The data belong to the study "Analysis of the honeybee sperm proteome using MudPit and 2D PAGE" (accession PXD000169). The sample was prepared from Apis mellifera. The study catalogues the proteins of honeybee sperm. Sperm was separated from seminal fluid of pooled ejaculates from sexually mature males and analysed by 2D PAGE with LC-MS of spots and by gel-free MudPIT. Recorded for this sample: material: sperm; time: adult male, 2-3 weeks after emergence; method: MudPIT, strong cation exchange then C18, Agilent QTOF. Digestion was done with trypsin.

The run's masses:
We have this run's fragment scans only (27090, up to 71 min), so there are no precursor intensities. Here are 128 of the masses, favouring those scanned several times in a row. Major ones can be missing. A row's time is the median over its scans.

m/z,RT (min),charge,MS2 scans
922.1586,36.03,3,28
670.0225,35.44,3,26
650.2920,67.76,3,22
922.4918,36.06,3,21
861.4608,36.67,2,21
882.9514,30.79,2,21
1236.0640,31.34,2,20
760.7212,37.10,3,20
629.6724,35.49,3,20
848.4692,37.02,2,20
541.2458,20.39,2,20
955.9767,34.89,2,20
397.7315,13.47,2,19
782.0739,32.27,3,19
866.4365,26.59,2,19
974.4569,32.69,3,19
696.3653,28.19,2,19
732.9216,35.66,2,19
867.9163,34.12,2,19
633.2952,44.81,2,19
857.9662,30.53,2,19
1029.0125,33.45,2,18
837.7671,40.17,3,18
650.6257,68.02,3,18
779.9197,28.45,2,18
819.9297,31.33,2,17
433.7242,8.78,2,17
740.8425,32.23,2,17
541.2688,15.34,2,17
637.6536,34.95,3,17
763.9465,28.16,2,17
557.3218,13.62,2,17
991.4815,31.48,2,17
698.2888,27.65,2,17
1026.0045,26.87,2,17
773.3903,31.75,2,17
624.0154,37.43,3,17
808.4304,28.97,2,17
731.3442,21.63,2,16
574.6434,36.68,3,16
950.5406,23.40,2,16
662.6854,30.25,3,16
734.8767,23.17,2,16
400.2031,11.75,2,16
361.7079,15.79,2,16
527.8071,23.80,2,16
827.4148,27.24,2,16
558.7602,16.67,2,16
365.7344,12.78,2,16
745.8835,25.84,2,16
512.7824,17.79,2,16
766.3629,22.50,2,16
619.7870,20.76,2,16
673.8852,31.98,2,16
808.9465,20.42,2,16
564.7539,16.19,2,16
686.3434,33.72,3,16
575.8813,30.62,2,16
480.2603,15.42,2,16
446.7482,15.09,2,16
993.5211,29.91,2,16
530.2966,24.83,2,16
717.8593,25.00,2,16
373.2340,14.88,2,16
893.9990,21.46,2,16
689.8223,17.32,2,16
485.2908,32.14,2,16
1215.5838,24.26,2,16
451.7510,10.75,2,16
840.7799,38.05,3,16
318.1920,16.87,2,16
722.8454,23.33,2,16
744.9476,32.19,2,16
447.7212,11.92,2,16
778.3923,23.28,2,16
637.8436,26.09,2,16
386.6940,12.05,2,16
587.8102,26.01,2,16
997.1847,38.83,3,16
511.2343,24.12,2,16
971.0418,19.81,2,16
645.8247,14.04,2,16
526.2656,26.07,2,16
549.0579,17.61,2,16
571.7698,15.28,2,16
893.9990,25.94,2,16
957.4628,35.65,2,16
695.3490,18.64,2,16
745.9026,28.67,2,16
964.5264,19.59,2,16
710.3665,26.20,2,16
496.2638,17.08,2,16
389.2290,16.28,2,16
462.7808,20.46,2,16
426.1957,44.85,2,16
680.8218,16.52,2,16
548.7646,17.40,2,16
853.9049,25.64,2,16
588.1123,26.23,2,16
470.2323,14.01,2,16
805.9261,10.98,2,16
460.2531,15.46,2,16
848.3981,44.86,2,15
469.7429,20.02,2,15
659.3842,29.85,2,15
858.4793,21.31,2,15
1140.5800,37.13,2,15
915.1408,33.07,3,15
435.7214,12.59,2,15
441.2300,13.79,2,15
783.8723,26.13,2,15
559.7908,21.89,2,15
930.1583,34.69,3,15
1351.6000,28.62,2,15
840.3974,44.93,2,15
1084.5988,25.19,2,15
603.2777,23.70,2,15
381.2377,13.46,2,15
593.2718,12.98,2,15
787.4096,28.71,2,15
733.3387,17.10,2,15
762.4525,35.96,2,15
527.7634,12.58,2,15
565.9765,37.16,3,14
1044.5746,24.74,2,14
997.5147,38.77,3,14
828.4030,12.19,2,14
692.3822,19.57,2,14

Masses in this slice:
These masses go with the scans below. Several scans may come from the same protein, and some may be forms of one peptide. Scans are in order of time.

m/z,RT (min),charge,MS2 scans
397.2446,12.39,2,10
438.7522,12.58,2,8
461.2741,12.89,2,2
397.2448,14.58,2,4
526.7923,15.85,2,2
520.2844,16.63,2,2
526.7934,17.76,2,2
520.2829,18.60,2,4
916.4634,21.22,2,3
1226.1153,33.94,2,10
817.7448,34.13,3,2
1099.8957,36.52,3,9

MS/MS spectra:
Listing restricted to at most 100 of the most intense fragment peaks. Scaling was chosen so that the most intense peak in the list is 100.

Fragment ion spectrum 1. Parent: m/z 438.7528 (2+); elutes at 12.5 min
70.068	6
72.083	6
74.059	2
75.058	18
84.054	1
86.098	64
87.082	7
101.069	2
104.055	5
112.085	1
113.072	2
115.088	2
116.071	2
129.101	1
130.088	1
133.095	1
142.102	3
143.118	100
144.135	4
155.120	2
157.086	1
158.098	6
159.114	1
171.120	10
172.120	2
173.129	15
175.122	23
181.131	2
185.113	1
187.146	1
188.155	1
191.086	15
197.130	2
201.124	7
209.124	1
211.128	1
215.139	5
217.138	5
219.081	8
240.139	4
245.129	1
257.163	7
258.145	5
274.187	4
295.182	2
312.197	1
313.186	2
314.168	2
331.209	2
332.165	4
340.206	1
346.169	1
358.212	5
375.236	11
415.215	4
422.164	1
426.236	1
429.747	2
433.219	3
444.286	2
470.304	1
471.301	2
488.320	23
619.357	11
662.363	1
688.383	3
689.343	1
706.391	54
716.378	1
Labelled peaks: 72.083 [imm V]; 74.059 [imm T]; 86.098 [imm L/I]; 104.055 [imm M]; 112.085 [imm R-NH3]; 143.118 [a2]; 173.129 [int. IS-CO]; 175.122 [y1]; 187.146 [int. IT-CO]; 191.086 [int. SM-CO]; 197.130 [int. IT-H2O]; 201.124 [int. IS]; 215.139 [int. IT]; 217.138 [int. MI-CO]; 219.081 [int. SM]; 240.139 [b3-H2O]; 245.129 [int. MI]; 257.163 [y2-NH3]; 258.145 [b3]; 274.187 [y2]; 332.165 [int. ISM]; 358.212 [y3-NH3]; 375.236 [y3]; 429.747 [precursor-H2O^2]; 433.219 [int. SMIT]; 470.304 [y4-H2O]; 488.320 [y4]; 619.357 [y5]; 688.383 [y6-H2O]; 706.391 [y6]
Putative peptide: GISMITVR, 99%
Source protein: Uncharacterized protein LOC410520 (LOC410520, A0A7M7R6S7)

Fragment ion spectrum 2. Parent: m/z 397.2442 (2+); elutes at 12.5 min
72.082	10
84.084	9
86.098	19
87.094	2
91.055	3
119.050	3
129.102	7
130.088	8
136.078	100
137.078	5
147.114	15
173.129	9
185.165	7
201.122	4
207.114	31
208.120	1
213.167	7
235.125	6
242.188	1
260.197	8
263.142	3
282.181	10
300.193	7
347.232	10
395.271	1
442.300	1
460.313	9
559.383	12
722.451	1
Labelled peaks: 72.082 [imm V]; 86.098 [imm L/I]; 129.102 [y1-H2O]; 130.088 [y1-NH3]; 136.078 [imm Y]; 147.114 [y1]; 173.129 [int. LS-CO]; 201.122 [int. LS]; 207.114 [a2]; 208.120 [a2 iso1]; 242.188 [y2-H2O]; 260.197 [y2]; 263.142 [int. YV]; 282.181 [int. VLS-H2O]; 300.193 [int. VLS]; 347.232 [y3]; 442.300 [y4-H2O]; 460.313 [y4]; 559.383 [y5]; 722.451 [y6]
Putative peptide: AYVLSIK, 99%
Source protein: Uncharacterized protein LOC410520 (LOC410520, A0A7M7R6S7)

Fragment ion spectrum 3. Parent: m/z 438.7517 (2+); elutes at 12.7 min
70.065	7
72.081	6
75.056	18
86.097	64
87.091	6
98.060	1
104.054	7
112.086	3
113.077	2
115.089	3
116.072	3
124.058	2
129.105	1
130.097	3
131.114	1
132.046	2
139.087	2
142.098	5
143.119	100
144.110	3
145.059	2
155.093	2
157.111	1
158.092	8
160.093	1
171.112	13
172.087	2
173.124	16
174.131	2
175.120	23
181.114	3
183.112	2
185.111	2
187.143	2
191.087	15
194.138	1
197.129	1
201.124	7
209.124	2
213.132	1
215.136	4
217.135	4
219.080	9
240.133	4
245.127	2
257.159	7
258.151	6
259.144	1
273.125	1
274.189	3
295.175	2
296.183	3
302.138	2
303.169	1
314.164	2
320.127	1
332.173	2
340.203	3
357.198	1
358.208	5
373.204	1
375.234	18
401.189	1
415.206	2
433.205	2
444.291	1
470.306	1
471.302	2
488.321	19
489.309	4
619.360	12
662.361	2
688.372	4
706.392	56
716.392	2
Same precursor as scan 1 and at about the same time. Recurring here: that scan's b3, y1, y2, y3, y4, y5 and y6.
Labelled peaks: 72.081 [imm V]; 86.097 [imm L/I]; 104.054 [imm M]; 112.086 [imm R-NH3]; 143.119 [a2]; 157.111 [y1-H2O]; 158.092 [y1-NH3]; 171.112 [b2]; 175.120 [y1]; 183.112 [int. IS-H2O]; 187.143 [int. IT-CO]; 191.087 [int. SM-CO]; 197.129 [int. IT-H2O]; 201.124 [int. IS]; 215.136 [int. IT]; 219.080 [int. SM]; 240.133 [b3-H2O]; 257.159 [y2-NH3]; 258.151 [b3]; 274.189 [y2]; 358.208 [y3-NH3]; 375.234 [y3]; 433.205 [int. SMIT]; 470.306 [y4-H2O]; 471.302 [y4-NH3]; 488.321 [y4]; 619.360 [y5]; 688.372 [y6-H2O]; 706.392 [y6]
Putative peptide: GISMITVR, 99%
Source protein: Uncharacterized protein LOC410520 (LOC410520, A0A7M7R6S7)

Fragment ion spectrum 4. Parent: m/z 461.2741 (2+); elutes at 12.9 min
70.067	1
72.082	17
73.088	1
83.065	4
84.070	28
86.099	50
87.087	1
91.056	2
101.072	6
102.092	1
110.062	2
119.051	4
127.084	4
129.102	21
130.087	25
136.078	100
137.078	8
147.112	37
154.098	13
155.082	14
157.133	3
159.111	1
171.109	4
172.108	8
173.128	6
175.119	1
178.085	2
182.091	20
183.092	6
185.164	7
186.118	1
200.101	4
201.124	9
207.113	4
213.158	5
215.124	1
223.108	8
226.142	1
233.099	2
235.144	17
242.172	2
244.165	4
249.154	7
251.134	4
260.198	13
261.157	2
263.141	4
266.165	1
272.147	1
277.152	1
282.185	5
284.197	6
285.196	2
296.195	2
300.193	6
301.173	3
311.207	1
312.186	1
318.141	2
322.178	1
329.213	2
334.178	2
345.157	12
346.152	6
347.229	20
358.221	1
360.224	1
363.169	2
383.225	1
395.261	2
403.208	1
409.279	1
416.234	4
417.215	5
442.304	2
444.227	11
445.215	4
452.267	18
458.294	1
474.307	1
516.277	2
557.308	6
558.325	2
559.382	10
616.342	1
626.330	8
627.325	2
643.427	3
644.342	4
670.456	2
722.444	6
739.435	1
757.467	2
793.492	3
Compared with scan 2, the neutral mass is about 128.06 Da heavier. Shared peaks include that scan's y1, y2, y3, y5 and y6.
Labelled peaks: 72.082 [imm V]; 101.072 [a1]; 129.102 [y1-H2O]; 130.087 [y1-NH3]; 136.078 [imm Y]; 147.112 [y1]; 172.108 [a2]; 173.128 [int. LS-CO]; 182.091 [b2-H2O]; 183.092 [b2-H2O iso1]; 185.164 [int. VL-CO]; 200.101 [b2]; 201.124 [int. LS]; 213.158 [int. VL]; 235.144 [int. YV-CO]; 260.198 [y2]; 263.141 [int. YV]; 282.185 [int. VLS-H2O]; 300.193 [int. VLS]; 329.213 [y3-H2O]; 334.178 [int. AYV]; 345.157 [b3-H2O]; 347.229 [y3]; 363.169 [b3]; 442.304 [y4-H2O]; 444.227 [b4-H2O]; 445.215 [b4-NH3]; 452.267 [precursor-H2O^2]; 557.308 [b5-H2O]; 559.382 [y5]; 644.342 [b6-H2O]; 722.444 [y6]; 793.492 [y7]
Putative peptide: QAYVLSIK, 99%
Source protein: Uncharacterized protein LOC410520 (LOC410520, A0A7M7R6S7)

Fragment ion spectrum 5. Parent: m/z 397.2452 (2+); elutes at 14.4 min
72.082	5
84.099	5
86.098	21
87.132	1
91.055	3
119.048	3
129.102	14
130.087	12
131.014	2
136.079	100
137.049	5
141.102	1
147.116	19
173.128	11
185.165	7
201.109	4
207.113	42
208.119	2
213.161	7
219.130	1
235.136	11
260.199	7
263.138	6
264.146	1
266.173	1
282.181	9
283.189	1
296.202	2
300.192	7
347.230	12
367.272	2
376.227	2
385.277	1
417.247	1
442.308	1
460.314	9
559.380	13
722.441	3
Same precursor as scan 2, but 2 min later. Shared peaks include that scan's y1, y2, y3, y4, y5 and y6.
Labelled peaks: 72.082 [imm V]; 86.098 [imm L/I]; 129.102 [y1-H2O]; 130.087 [y1-NH3]; 147.116 [y1]; 185.165 [int. VL-CO]; 207.113 [a2]; 208.119 [a2 iso1]; 213.161 [int. VL]; 260.199 [y2]; 263.138 [int. YV]; 264.146 [int. YV iso1]; 282.181 [int. VLS-H2O]; 283.189 [int. VLS-H2O iso1]; 300.192 [int. VLS]; 347.230 [y3]; 376.227 [int. YVL]; 442.308 [y4-H2O]; 460.314 [y4]; 559.380 [y5]; 722.441 [y6]
Putative peptide: AYVLSIK, 99%
Source protein: Uncharacterized protein LOC410520 (LOC410520, A0A7M7R6S7)

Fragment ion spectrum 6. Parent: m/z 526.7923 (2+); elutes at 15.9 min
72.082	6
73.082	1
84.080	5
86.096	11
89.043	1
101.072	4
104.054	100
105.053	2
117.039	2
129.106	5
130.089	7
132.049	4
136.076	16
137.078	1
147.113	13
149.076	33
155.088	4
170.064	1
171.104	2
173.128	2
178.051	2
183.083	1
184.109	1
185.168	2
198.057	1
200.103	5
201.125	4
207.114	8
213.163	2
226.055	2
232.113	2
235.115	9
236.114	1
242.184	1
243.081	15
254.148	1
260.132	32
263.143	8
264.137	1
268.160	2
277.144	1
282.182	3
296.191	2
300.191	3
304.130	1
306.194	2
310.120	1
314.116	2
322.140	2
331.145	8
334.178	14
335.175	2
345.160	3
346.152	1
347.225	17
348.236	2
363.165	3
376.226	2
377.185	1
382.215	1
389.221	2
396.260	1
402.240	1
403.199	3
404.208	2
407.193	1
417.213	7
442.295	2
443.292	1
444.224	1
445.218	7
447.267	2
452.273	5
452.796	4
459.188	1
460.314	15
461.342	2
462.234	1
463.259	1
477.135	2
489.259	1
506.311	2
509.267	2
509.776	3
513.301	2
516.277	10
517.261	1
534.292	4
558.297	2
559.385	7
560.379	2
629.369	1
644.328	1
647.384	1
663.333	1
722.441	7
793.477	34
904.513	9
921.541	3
Relative to scan 4, the neutral mass is about 131.04 Da heavier. Shared peaks include that scan's y1, y3, y5, y6 and y7. Shifted by that mass: that scan's b2 to 331.145 (b3 here).
Labelled peaks: 72.082 [imm V]; 84.080 [imm K-NH3]; 86.096 [imm L/I]; 101.072 [imm Q]; 104.054 [imm M]; 129.106 [y1-H2O]; 130.089 [y1-NH3]; 136.076 [imm Y]; 137.078 [imm Y iso1]; 147.113 [y1]; 173.128 [int. LS-CO]; 185.168 [int. VL-CO]; 200.103 [int. QA]; 201.125 [int. LS]; 213.163 [int. VL]; 232.113 [a2]; 242.184 [y2-H2O]; 243.081 [b2-NH3]; 263.143 [int. YV]; 282.182 [int. VLS-H2O]; 300.191 [int. VLS]; 314.116 [b3-NH3]; 331.145 [b3]; 334.178 [int. AYV]; 335.175 [int. AYV iso1]; 347.225 [y3]; 363.165 [int. QAY]; 376.226 [int. YVL]; 442.295 [y4-H2O]; 443.292 [y4-NH3]; 447.267 [int. AYVL]; 452.273 [y8-H2O^2]; 460.314 [y4]; 462.234 [int. QAYV]; 463.259 [int. YVLS]; 559.385 [y5]; 560.379 [y5 iso1]; 722.441 [y6]; 793.477 [y7]; 904.513 [y8-NH3]; 921.541 [y8]
Putative peptide: MQAYVLSIK, 99%
Source protein: Uncharacterized protein LOC410520 (LOC410520, A0A7M7R6S7)

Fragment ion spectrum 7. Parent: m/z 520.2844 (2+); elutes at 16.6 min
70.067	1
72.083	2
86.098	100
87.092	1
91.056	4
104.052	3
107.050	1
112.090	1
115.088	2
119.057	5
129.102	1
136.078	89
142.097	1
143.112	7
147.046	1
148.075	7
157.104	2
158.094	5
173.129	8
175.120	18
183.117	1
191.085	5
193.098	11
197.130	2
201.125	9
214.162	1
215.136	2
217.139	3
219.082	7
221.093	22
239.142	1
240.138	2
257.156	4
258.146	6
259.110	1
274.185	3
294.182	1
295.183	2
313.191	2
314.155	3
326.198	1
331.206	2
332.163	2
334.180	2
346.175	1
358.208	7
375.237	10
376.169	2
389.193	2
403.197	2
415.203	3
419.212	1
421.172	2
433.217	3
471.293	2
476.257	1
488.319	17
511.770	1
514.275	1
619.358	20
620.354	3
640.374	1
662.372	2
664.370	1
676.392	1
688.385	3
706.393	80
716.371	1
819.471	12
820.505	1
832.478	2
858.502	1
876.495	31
Relative to scan 1, this peptide measures about 163.06 Da heavier. The peaks in common include that scan's y1, y2, y3, y4, y5 and y6.
Labelled peaks: 72.083 [imm V]; 86.098 [imm L/I]; 104.052 [imm M]; 112.090 [imm R-NH3]; 136.078 [imm Y]; 158.094 [y1-NH3]; 173.129 [int. IS-CO]; 175.120 [y1]; 191.085 [int. SM-CO]; 193.098 [a2]; 197.130 [int. IT-H2O]; 201.125 [int. IS]; 215.136 [int. IT]; 219.082 [int. SM]; 221.093 [b2]; 240.138 [int. GIS-H2O]; 257.156 [y2-NH3]; 258.146 [int. GIS]; 274.185 [y2]; 314.155 [int. ISM-H2O]; 332.163 [int. ISM]; 334.180 [b3]; 346.175 [int. MIT]; 358.208 [y3-NH3]; 375.237 [y3]; 403.197 [b4-H2O]; 433.217 [int. SMIT]; 471.293 [y4-NH3]; 488.319 [y4]; 511.770 [precursor-NH3^2]; 619.358 [y5]; 620.354 [y5 iso1]; 688.385 [y6-H2O]; 706.393 [y6]; 819.471 [y7]; 858.502 [y8-H2O]; 876.495 [y8]
Putative peptide: YGISMITVR, 99%
Source protein: Uncharacterized protein LOC410520 (LOC410520, A0A7M7R6S7)

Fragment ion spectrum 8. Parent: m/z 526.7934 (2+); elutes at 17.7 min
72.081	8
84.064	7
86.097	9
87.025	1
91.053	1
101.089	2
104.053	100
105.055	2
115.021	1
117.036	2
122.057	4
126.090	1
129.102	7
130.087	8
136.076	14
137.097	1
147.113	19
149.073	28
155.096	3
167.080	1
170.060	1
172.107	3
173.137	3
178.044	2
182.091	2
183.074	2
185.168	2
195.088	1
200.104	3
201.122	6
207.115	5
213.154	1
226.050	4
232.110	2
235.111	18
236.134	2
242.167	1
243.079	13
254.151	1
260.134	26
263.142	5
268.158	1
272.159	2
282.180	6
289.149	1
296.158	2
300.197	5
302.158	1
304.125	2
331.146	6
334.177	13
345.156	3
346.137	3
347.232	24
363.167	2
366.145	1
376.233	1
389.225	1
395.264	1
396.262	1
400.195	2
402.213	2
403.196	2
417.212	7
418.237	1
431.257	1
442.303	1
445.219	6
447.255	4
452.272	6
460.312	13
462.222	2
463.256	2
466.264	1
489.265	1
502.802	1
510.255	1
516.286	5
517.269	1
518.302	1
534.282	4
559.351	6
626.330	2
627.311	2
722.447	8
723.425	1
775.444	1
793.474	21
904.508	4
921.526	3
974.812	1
The same precursor as scan 6, but 2 min later. Recurring here: that scan's b3, y1, y3, y4, y6, y7 and y8.
Labelled peaks: 72.081 [imm V]; 86.097 [imm L/I]; 104.053 [imm M]; 105.055 [imm M iso1]; 129.102 [y1-H2O]; 130.087 [y1-NH3]; 136.076 [imm Y]; 147.113 [y1]; 172.107 [int. QA-CO]; 200.104 [int. QA]; 201.122 [int. LS]; 207.115 [int. AY-CO]; 232.110 [a2]; 235.111 [int. AY]; 243.079 [b2-NH3]; 263.142 [int. YV]; 282.180 [int. VLS-H2O]; 300.197 [int. VLS]; 331.146 [b3]; 334.177 [int. AYV]; 347.232 [y3]; 363.167 [int. QAY]; 442.303 [y4-H2O]; 447.255 [int. AYVL]; 452.272 [y8-H2O^2]; 460.312 [y4]; 463.256 [int. YVLS]; 722.447 [y6]; 775.444 [y7-H2O]; 793.474 [y7]; 904.508 [y8-NH3]; 921.526 [y8]
Putative peptide: MQAYVLSIK, 99%
Source protein: Uncharacterized protein LOC410520 (LOC410520, A0A7M7R6S7)

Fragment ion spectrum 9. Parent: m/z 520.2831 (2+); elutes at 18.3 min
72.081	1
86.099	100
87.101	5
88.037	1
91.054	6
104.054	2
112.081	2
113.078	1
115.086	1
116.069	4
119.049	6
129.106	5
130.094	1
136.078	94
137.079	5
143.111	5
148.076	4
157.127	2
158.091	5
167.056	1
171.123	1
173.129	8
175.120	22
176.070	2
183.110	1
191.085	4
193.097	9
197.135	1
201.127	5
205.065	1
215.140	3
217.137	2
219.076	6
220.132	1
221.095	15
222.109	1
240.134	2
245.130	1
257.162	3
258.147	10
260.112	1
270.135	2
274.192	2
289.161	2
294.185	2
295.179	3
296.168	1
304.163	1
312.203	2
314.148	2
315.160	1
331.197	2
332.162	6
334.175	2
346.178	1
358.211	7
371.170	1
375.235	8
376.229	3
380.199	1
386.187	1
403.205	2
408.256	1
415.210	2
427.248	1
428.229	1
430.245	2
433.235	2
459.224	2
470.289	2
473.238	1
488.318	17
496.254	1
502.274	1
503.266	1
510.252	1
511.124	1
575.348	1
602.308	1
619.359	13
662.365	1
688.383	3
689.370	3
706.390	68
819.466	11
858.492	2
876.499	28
The same precursor as scan 7, but 2 min later. Recurring here: that scan's y1, y2, y3, y4, y5, y6, y7 and y8.
Labelled peaks: 72.081 [imm V]; 86.099 [imm L/I]; 87.101 [imm L/I iso1]; 104.054 [imm M]; 136.078 [imm Y]; 137.079 [imm Y iso1]; 158.091 [y1-NH3]; 173.129 [int. IS-CO]; 175.120 [y1]; 183.110 [int. IS-H2O]; 191.085 [int. SM-CO]; 193.097 [a2]; 201.127 [int. IS]; 215.140 [int. IT]; 217.137 [int. MI-CO]; 219.076 [int. SM]; 221.095 [b2]; 240.134 [int. GIS-H2O]; 245.130 [int. MI]; 257.162 [y2-NH3]; 258.147 [int. GIS]; 274.192 [y2]; 314.148 [int. ISM-H2O]; 332.162 [int. ISM]; 334.175 [b3]; 346.178 [int. MIT]; 358.211 [y3-NH3]; 375.235 [y3]; 403.205 [b4-H2O]; 430.245 [y8-NH3^2]; 488.318 [y4]; 619.359 [y5]; 688.383 [y6-H2O]; 689.370 [y6-NH3]; 706.390 [y6]; 819.466 [y7]; 858.492 [y8-H2O]; 876.499 [y8]
Putative peptide: YGISMITVR, 99%
Source protein: Uncharacterized protein LOC410520 (LOC410520, A0A7M7R6S7)

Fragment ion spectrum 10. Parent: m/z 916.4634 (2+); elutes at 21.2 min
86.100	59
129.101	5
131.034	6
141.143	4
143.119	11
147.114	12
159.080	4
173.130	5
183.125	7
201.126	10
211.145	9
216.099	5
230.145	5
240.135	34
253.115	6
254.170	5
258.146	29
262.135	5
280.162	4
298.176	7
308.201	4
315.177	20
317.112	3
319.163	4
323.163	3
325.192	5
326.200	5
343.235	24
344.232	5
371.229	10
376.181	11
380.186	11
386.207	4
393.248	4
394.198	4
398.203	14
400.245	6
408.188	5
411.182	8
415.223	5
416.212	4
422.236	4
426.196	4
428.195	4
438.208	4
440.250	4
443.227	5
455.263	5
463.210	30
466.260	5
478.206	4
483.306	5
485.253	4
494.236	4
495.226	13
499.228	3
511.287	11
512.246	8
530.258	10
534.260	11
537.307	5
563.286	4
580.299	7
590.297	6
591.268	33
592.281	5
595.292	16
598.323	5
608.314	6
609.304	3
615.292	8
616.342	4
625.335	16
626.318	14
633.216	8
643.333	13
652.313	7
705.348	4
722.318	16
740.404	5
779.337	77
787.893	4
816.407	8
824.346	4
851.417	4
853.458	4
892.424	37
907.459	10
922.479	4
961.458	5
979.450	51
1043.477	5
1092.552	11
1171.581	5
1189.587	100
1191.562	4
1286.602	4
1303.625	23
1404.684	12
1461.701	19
Labelled peaks: 129.101 [y1-H2O]; 147.114 [y1]; 159.080 [int. GT]; 173.130 [a2]; 201.126 [b2]; 211.145 [int. PL]; 216.099 [int. TN]; 230.145 [a3]; 240.135 [b3-H2O]; 258.146 [b3]; 262.135 [y2]; 280.162 [int. PLS-H2O]; 298.176 [int. PLS]; 317.112 [int. SGGD]; 319.163 [y3]; 325.192 [int. NPL]; 343.235 [a4]; 371.229 [b4]; 376.181 [y4]; 386.207 [int. LGTN]; 438.208 [y10-NH3^2]; 463.210 [y5]; 511.287 [b6-H2O]; 534.260 [y6]; 591.268 [y7]; 592.281 [y7 iso1]; 595.292 [y13^2]; 625.335 [b7-H2O]; 626.318 [b7-NH3]; 643.333 [b7]; 652.313 [y14^2]; 722.318 [y8]; 740.404 [b8]; 779.337 [y9]; 787.893 [y17^2]; 816.407 [y18^2]; 851.417 [y19-NH3^2]; 853.458 [b9]; 892.424 [y10]; 907.459 [precursor-H2O^2]; 922.479 [b10-H2O]; 961.458 [y11-H2O]; 979.450 [y11]; 1092.552 [y12]; 1171.581 [y13-H2O]; 1189.587 [y13]; 1286.602 [y14-NH3]; 1303.625 [y14]; 1404.684 [y15]; 1461.701 [y16]
Putative peptide: ISGLGTNPLSLGMGASGGDK, 99%
Source protein: Uncharacterized protein LOC410520 (LOC410520, A0A7M7R6S7)

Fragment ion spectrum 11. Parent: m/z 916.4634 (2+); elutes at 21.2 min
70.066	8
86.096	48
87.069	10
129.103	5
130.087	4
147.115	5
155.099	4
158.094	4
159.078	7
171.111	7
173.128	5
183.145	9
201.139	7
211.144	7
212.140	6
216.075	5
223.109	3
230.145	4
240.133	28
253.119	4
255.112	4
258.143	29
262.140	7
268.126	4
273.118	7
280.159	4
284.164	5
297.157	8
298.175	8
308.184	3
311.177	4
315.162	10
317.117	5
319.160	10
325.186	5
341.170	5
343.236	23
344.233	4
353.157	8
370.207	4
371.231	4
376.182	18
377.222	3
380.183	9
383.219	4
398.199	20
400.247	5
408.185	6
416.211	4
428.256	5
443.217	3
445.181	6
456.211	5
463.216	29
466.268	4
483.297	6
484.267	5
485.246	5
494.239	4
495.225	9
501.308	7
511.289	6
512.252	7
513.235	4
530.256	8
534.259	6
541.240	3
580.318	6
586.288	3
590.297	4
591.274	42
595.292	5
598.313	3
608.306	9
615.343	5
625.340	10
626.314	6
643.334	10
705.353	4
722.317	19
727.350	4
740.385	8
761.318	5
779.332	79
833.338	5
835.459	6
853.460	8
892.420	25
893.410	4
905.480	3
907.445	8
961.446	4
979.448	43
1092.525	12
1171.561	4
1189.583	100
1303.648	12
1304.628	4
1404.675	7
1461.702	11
Same precursor as scan 10 and at about the same time. Recurring here: scan 10's y9, y10, y11, y13, y13^2, y14, y15 and y16.
Labelled peaks: 70.066 [imm P]; 86.096 [imm L/I]; 129.103 [y1-H2O]; 130.087 [y1-NH3]; 147.115 [y1]; 159.078 [int. GT]; 171.111 [int. GL]; 173.128 [a2]; 211.144 [int. PL]; 230.145 [a3]; 240.133 [b3-H2O]; 255.112 [int. GTN-H2O]; 258.143 [b3]; 262.140 [y2]; 273.118 [int. GTN]; 298.175 [int. PLS]; 315.162 [int. SGLG]; 319.160 [y3]; 325.186 [int. NPL]; 343.236 [a4]; 371.231 [b4]; 376.182 [y4]; 428.256 [b5]; 463.216 [y5]; 511.289 [b6-H2O]; 534.259 [y6]; 586.288 [y13-H2O^2]; 591.274 [y7]; 595.292 [y13^2]; 615.343 [a7]; 625.340 [b7-H2O]; 626.314 [b7-NH3]; 643.334 [b7]; 722.317 [y8]; 740.385 [b8]; 761.318 [y9-H2O]; 779.332 [y9]; 835.459 [b9-H2O]; 853.460 [b9]; 892.420 [y10]; 893.410 [y10 iso1]; 907.445 [precursor-H2O^2]; 961.446 [y11-H2O]; 979.448 [y11]; 1092.525 [y12]; 1171.561 [y13-H2O]; 1189.583 [y13]; 1303.648 [y14]; 1404.675 [y15]; 1461.702 [y16]
Putative peptide: ISGLGTNPLSLGMGASGGDK, 99%
Source protein: Uncharacterized protein LOC410520 (LOC410520, A0A7M7R6S7)

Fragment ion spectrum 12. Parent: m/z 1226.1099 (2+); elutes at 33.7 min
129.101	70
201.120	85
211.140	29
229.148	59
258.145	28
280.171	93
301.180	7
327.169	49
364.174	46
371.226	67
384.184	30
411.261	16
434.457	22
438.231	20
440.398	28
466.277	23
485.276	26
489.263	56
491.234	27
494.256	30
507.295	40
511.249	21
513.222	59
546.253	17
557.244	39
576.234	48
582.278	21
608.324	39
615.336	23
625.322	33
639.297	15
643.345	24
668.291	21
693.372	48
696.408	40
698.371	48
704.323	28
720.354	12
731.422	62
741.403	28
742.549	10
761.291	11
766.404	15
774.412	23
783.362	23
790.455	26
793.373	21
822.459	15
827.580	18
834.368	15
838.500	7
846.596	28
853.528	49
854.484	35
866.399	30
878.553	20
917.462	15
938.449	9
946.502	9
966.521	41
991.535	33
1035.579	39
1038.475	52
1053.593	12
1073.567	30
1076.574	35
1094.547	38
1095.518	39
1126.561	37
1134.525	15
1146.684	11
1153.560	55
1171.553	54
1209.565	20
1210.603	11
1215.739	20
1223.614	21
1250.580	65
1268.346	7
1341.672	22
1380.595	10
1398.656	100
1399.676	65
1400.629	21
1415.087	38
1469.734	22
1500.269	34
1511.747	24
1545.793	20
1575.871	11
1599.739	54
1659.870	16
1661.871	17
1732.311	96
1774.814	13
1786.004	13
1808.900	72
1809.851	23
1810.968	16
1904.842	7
Against scan 10, the neutral mass is about 619.29 Da heavier. Shared peaks include that scan's b2, b3, b4 and b7. Shifted by that mass: that scan's y1 to 766.404 (y6 here), y3 to 938.449 (y8 here), y6 to 1153.560 (y11 here), y9 to 1398.656 (y14 here), y10 to 1511.747 (y15 here).
Labelled peaks: 201.120 [b2]; 258.145 [b3]; 371.226 [b4]; 491.234 [y4]; 625.322 [b7-H2O]; 643.345 [b7]; 766.404 [y6]; 938.449 [y8]; 1035.579 [b11-H2O]; 1053.593 [b11]; 1153.560 [y11]; 1210.603 [y12]; 1223.614 [b13-H2O]; 1380.595 [y14-H2O]; 1398.656 [y14]; 1399.676 [y14 iso1]; 1511.747 [y15]; 1808.900 [y18]
Putative peptide: ISGLGTNPLSLGMGASGGDKFLLDM, 90%
Source protein: Uncharacterized protein LOC410520 (LOC410520, A0A7M7R6S7)

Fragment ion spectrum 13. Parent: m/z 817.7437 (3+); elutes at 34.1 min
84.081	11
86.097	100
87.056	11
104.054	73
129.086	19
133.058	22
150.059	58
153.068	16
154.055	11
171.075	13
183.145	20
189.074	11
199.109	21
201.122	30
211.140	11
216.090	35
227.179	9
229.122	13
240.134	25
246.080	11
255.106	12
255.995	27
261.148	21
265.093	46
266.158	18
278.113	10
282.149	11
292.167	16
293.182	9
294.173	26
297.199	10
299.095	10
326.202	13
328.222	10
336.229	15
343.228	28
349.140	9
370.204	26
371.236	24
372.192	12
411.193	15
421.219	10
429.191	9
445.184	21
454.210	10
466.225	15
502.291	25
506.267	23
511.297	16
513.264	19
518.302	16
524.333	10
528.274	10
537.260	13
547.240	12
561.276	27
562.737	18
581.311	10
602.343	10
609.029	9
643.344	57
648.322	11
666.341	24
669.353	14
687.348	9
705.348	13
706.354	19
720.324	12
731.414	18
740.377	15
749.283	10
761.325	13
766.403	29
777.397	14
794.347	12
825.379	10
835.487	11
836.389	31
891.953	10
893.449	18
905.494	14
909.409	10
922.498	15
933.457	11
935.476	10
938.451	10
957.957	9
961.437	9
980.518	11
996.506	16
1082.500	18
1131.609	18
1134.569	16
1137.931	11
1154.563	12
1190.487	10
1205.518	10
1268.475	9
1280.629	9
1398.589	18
Same neutral mass as scan 12, in a different charge state and at about the same time. Shared peaks include scan 12's b2, b4, b7, y6 and y8.
Labelled peaks: 84.081 [imm K-NH3]; 86.097 [imm L/I]; 87.056 [imm N]; 104.054 [imm M]; 150.059 [y1]; 201.122 [b2]; 240.134 [b3-H2O]; 265.093 [y2]; 343.228 [a4]; 371.236 [b4]; 511.297 [b6-H2O]; 643.344 [b7]; 740.377 [b8]; 766.403 [y6]; 835.487 [b9-H2O]; 922.498 [b10-H2O]; 938.451 [y8]; 1082.500 [y10]; 1280.629 [b14-H2O]; 1398.589 [y14]
Putative peptide: ISGLGTNPLSLGMGASGGDKFLLDM, 90%
Source protein: Uncharacterized protein LOC410520 (LOC410520, A0A7M7R6S7)

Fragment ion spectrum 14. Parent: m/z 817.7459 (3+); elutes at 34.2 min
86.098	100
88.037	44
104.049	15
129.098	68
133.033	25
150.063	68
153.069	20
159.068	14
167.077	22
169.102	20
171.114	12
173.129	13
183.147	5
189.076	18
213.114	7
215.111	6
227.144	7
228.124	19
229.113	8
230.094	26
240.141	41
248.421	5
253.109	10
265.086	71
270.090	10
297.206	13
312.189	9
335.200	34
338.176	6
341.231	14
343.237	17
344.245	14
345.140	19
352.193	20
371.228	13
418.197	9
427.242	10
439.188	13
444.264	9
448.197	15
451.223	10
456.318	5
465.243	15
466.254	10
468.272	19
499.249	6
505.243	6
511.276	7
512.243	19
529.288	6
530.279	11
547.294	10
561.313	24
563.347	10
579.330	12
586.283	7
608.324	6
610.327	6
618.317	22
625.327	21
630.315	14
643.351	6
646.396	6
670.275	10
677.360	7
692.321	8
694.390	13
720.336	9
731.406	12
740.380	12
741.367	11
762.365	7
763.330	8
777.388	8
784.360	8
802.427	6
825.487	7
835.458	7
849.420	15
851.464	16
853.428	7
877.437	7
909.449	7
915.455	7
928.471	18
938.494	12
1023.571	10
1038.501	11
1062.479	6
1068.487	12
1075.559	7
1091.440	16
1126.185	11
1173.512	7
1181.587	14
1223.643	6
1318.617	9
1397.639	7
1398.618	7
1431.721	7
Same precursor as scan 13 and at about the same time. The peaks in common include scan 13's b4, b7, b8, y1, y2 and y14.
Labelled peaks: 86.098 [imm L/I]; 88.037 [imm D]; 150.063 [y1]; 173.129 [a2]; 240.141 [b3-H2O]; 265.086 [y2]; 343.237 [a4]; 371.228 [b4]; 511.276 [b6-H2O]; 529.288 [b6]; 625.327 [b7-H2O]; 643.351 [b7]; 740.380 [b8]; 835.458 [b9-H2O]; 938.494 [y8]; 1223.643 [b13-H2O]; 1398.618 [y14]
Putative peptide: ISGLGTNPLSLGMGASGGDKFLLDM, 90%
Source protein: Uncharacterized protein LOC410520 (LOC410520, A0A7M7R6S7)

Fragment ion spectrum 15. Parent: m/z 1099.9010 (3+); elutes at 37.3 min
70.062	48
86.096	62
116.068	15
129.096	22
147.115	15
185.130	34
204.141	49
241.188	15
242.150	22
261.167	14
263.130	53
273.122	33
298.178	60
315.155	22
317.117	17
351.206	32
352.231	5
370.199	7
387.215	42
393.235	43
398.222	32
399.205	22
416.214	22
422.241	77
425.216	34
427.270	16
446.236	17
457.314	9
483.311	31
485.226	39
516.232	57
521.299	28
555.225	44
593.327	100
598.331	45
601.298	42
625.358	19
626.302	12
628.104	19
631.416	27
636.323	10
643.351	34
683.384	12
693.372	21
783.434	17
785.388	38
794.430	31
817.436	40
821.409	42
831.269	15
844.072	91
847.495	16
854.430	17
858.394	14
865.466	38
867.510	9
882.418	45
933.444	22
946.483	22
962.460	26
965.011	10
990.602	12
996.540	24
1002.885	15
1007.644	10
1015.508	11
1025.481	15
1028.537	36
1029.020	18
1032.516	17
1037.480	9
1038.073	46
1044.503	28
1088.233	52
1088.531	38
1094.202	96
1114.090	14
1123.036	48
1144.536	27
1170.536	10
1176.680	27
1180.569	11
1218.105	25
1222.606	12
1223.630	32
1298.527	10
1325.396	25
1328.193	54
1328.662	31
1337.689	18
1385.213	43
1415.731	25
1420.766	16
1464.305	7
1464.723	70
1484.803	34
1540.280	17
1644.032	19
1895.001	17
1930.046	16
Compared with scan 10, this peptide measures about 1465.77 Da heavier. The peaks in common include that scan's y1. Moved by the same mass, divided by the ion's charge: that scan's y13^2 to 1328.193 (y27^2 here), y14^2 to 1385.213 (y28^2 here).
Labelled peaks: 86.096 [imm L/I]; 147.115 [y1]; 204.141 [y2]; 242.150 [int. AVA]; 261.167 [y5^2]; 273.122 [int. GTN]; 298.178 [int. PLS]; 317.117 [int. SGGD]; 351.206 [y3]; 422.241 [y4]; 521.299 [y5]; 625.358 [b7-H2O]; 626.302 [b7-NH3]; 643.351 [b7]; 693.372 [y7]; 794.430 [y8]; 847.495 [y9-H2O]; 865.466 [y9]; 965.011 [y19^2]; 996.540 [y10]; 1028.537 [b22-H2O^2]; 1029.020 [y21^2]; 1094.202 [precursor-NH3^3]; 1114.090 [y23-H2O^2]; 1123.036 [y23^2]; 1223.630 [b13-H2O]; 1328.193 [y27^2]; 1337.689 [y13]; 1385.213 [y28^2]; 1464.305 [y30^2]; 1484.803 [y14]; 1540.280 [y32-H2O^2]
Putative peptide: ISGLGTNPLSLGMGASGGDKFLLDMATTAVAFGK, 90%
Source protein: Uncharacterized protein LOC410520 (LOC410520, A0A7M7R6S7)

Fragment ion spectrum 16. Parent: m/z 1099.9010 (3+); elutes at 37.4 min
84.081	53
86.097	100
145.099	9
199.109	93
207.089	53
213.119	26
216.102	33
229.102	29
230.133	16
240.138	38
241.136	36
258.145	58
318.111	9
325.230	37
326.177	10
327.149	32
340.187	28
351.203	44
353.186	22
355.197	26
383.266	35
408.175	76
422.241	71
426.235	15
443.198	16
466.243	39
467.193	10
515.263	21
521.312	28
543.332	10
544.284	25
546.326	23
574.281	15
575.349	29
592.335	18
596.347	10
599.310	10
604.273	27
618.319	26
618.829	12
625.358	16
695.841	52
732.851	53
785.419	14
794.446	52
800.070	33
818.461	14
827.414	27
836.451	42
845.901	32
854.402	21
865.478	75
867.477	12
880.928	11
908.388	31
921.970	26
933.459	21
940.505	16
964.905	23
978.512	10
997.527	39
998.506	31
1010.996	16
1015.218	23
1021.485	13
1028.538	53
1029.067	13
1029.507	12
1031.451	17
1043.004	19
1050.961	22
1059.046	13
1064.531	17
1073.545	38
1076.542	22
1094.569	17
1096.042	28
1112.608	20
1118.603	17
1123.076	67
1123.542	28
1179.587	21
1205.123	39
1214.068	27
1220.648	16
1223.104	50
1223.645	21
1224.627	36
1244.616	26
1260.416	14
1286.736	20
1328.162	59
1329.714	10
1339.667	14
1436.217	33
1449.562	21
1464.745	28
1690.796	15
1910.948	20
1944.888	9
Same precursor as scan 15 and at about the same time. Recurring here: scan 15's y3, y4, y5, y8 and y9.
Labelled peaks: 84.081 [imm K-NH3]; 86.097 [imm L/I]; 216.102 [int. GAS]; 240.138 [b3-H2O]; 258.145 [b3]; 318.111 [int. DMA]; 351.203 [y3]; 422.241 [y4]; 426.235 [int. TNPL]; 521.312 [y5]; 592.335 [y6]; 794.446 [y8]; 836.451 [b9-NH3]; 865.478 [y9]; 940.505 [b10]; 978.512 [y10-H2O]; 1028.538 [b22-H2O^2]; 1094.569 [y22^2]; 1123.076 [y23^2]; 1179.587 [y24^2]; 1214.068 [y25-H2O^2]; 1223.104 [y25^2]; 1223.645 [b13-H2O]; 1224.627 [y12]; 1328.162 [y27^2]; 1910.948 [y19-H2O]
Putative peptide: ISGLGTNPLSLGMGASGGDKFLLDMATTAVAFGK, 90%
Source protein: Uncharacterized protein LOC410520 (LOC410520, A0A7M7R6S7)

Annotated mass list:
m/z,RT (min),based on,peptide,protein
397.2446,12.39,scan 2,AYVLSIK,Uncharacterized protein LOC410520 (A0A7M7R6S7)
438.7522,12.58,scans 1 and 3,GISMITVR,Uncharacterized protein LOC410520 (A0A7M7R6S7)
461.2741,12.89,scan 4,QAYVLSIK,Uncharacterized protein LOC410520 (A0A7M7R6S7)
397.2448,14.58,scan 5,AYVLSIK,Uncharacterized protein LOC410520 (A0A7M7R6S7)
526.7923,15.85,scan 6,MQAYVLSIK,Uncharacterized protein LOC410520 (A0A7M7R6S7)
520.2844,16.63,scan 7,YGISMITVR,Uncharacterized protein LOC410520 (A0A7M7R6S7)
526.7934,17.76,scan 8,MQAYVLSIK,Uncharacterized protein LOC410520 (A0A7M7R6S7)
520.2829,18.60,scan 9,YGISMITVR,Uncharacterized protein LOC410520 (A0A7M7R6S7)
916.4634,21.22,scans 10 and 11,ISGLGTNPLSLGMGASGGDK,Uncharacterized protein LOC410520 (A0A7M7R6S7)
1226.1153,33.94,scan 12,ISGLGTNPLSLGMGASGGDKFLLDM,Uncharacterized protein LOC410520 (A0A7M7R6S7)
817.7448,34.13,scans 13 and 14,ISGLGTNPLSLGMGASGGDKFLLDM,Uncharacterized protein LOC410520 (A0A7M7R6S7)
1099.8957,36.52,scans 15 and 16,ISGLGTNPLSLGMGASGGDKFLLDMATTAVAFGK,Uncharacterized protein LOC410520 (A0A7M7R6S7)

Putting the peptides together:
- Scans 1, 2, 3, 4, 5, 6, 7, 8, 9, 10, 11, 12, 13, 14, 15 and 16: 8 peptides of Uncharacterized protein LOC410520 (LOC410520, A0A7M7R6S7). These scans cover residues 128-136, 183-191 and 230-263 of its 434 residues.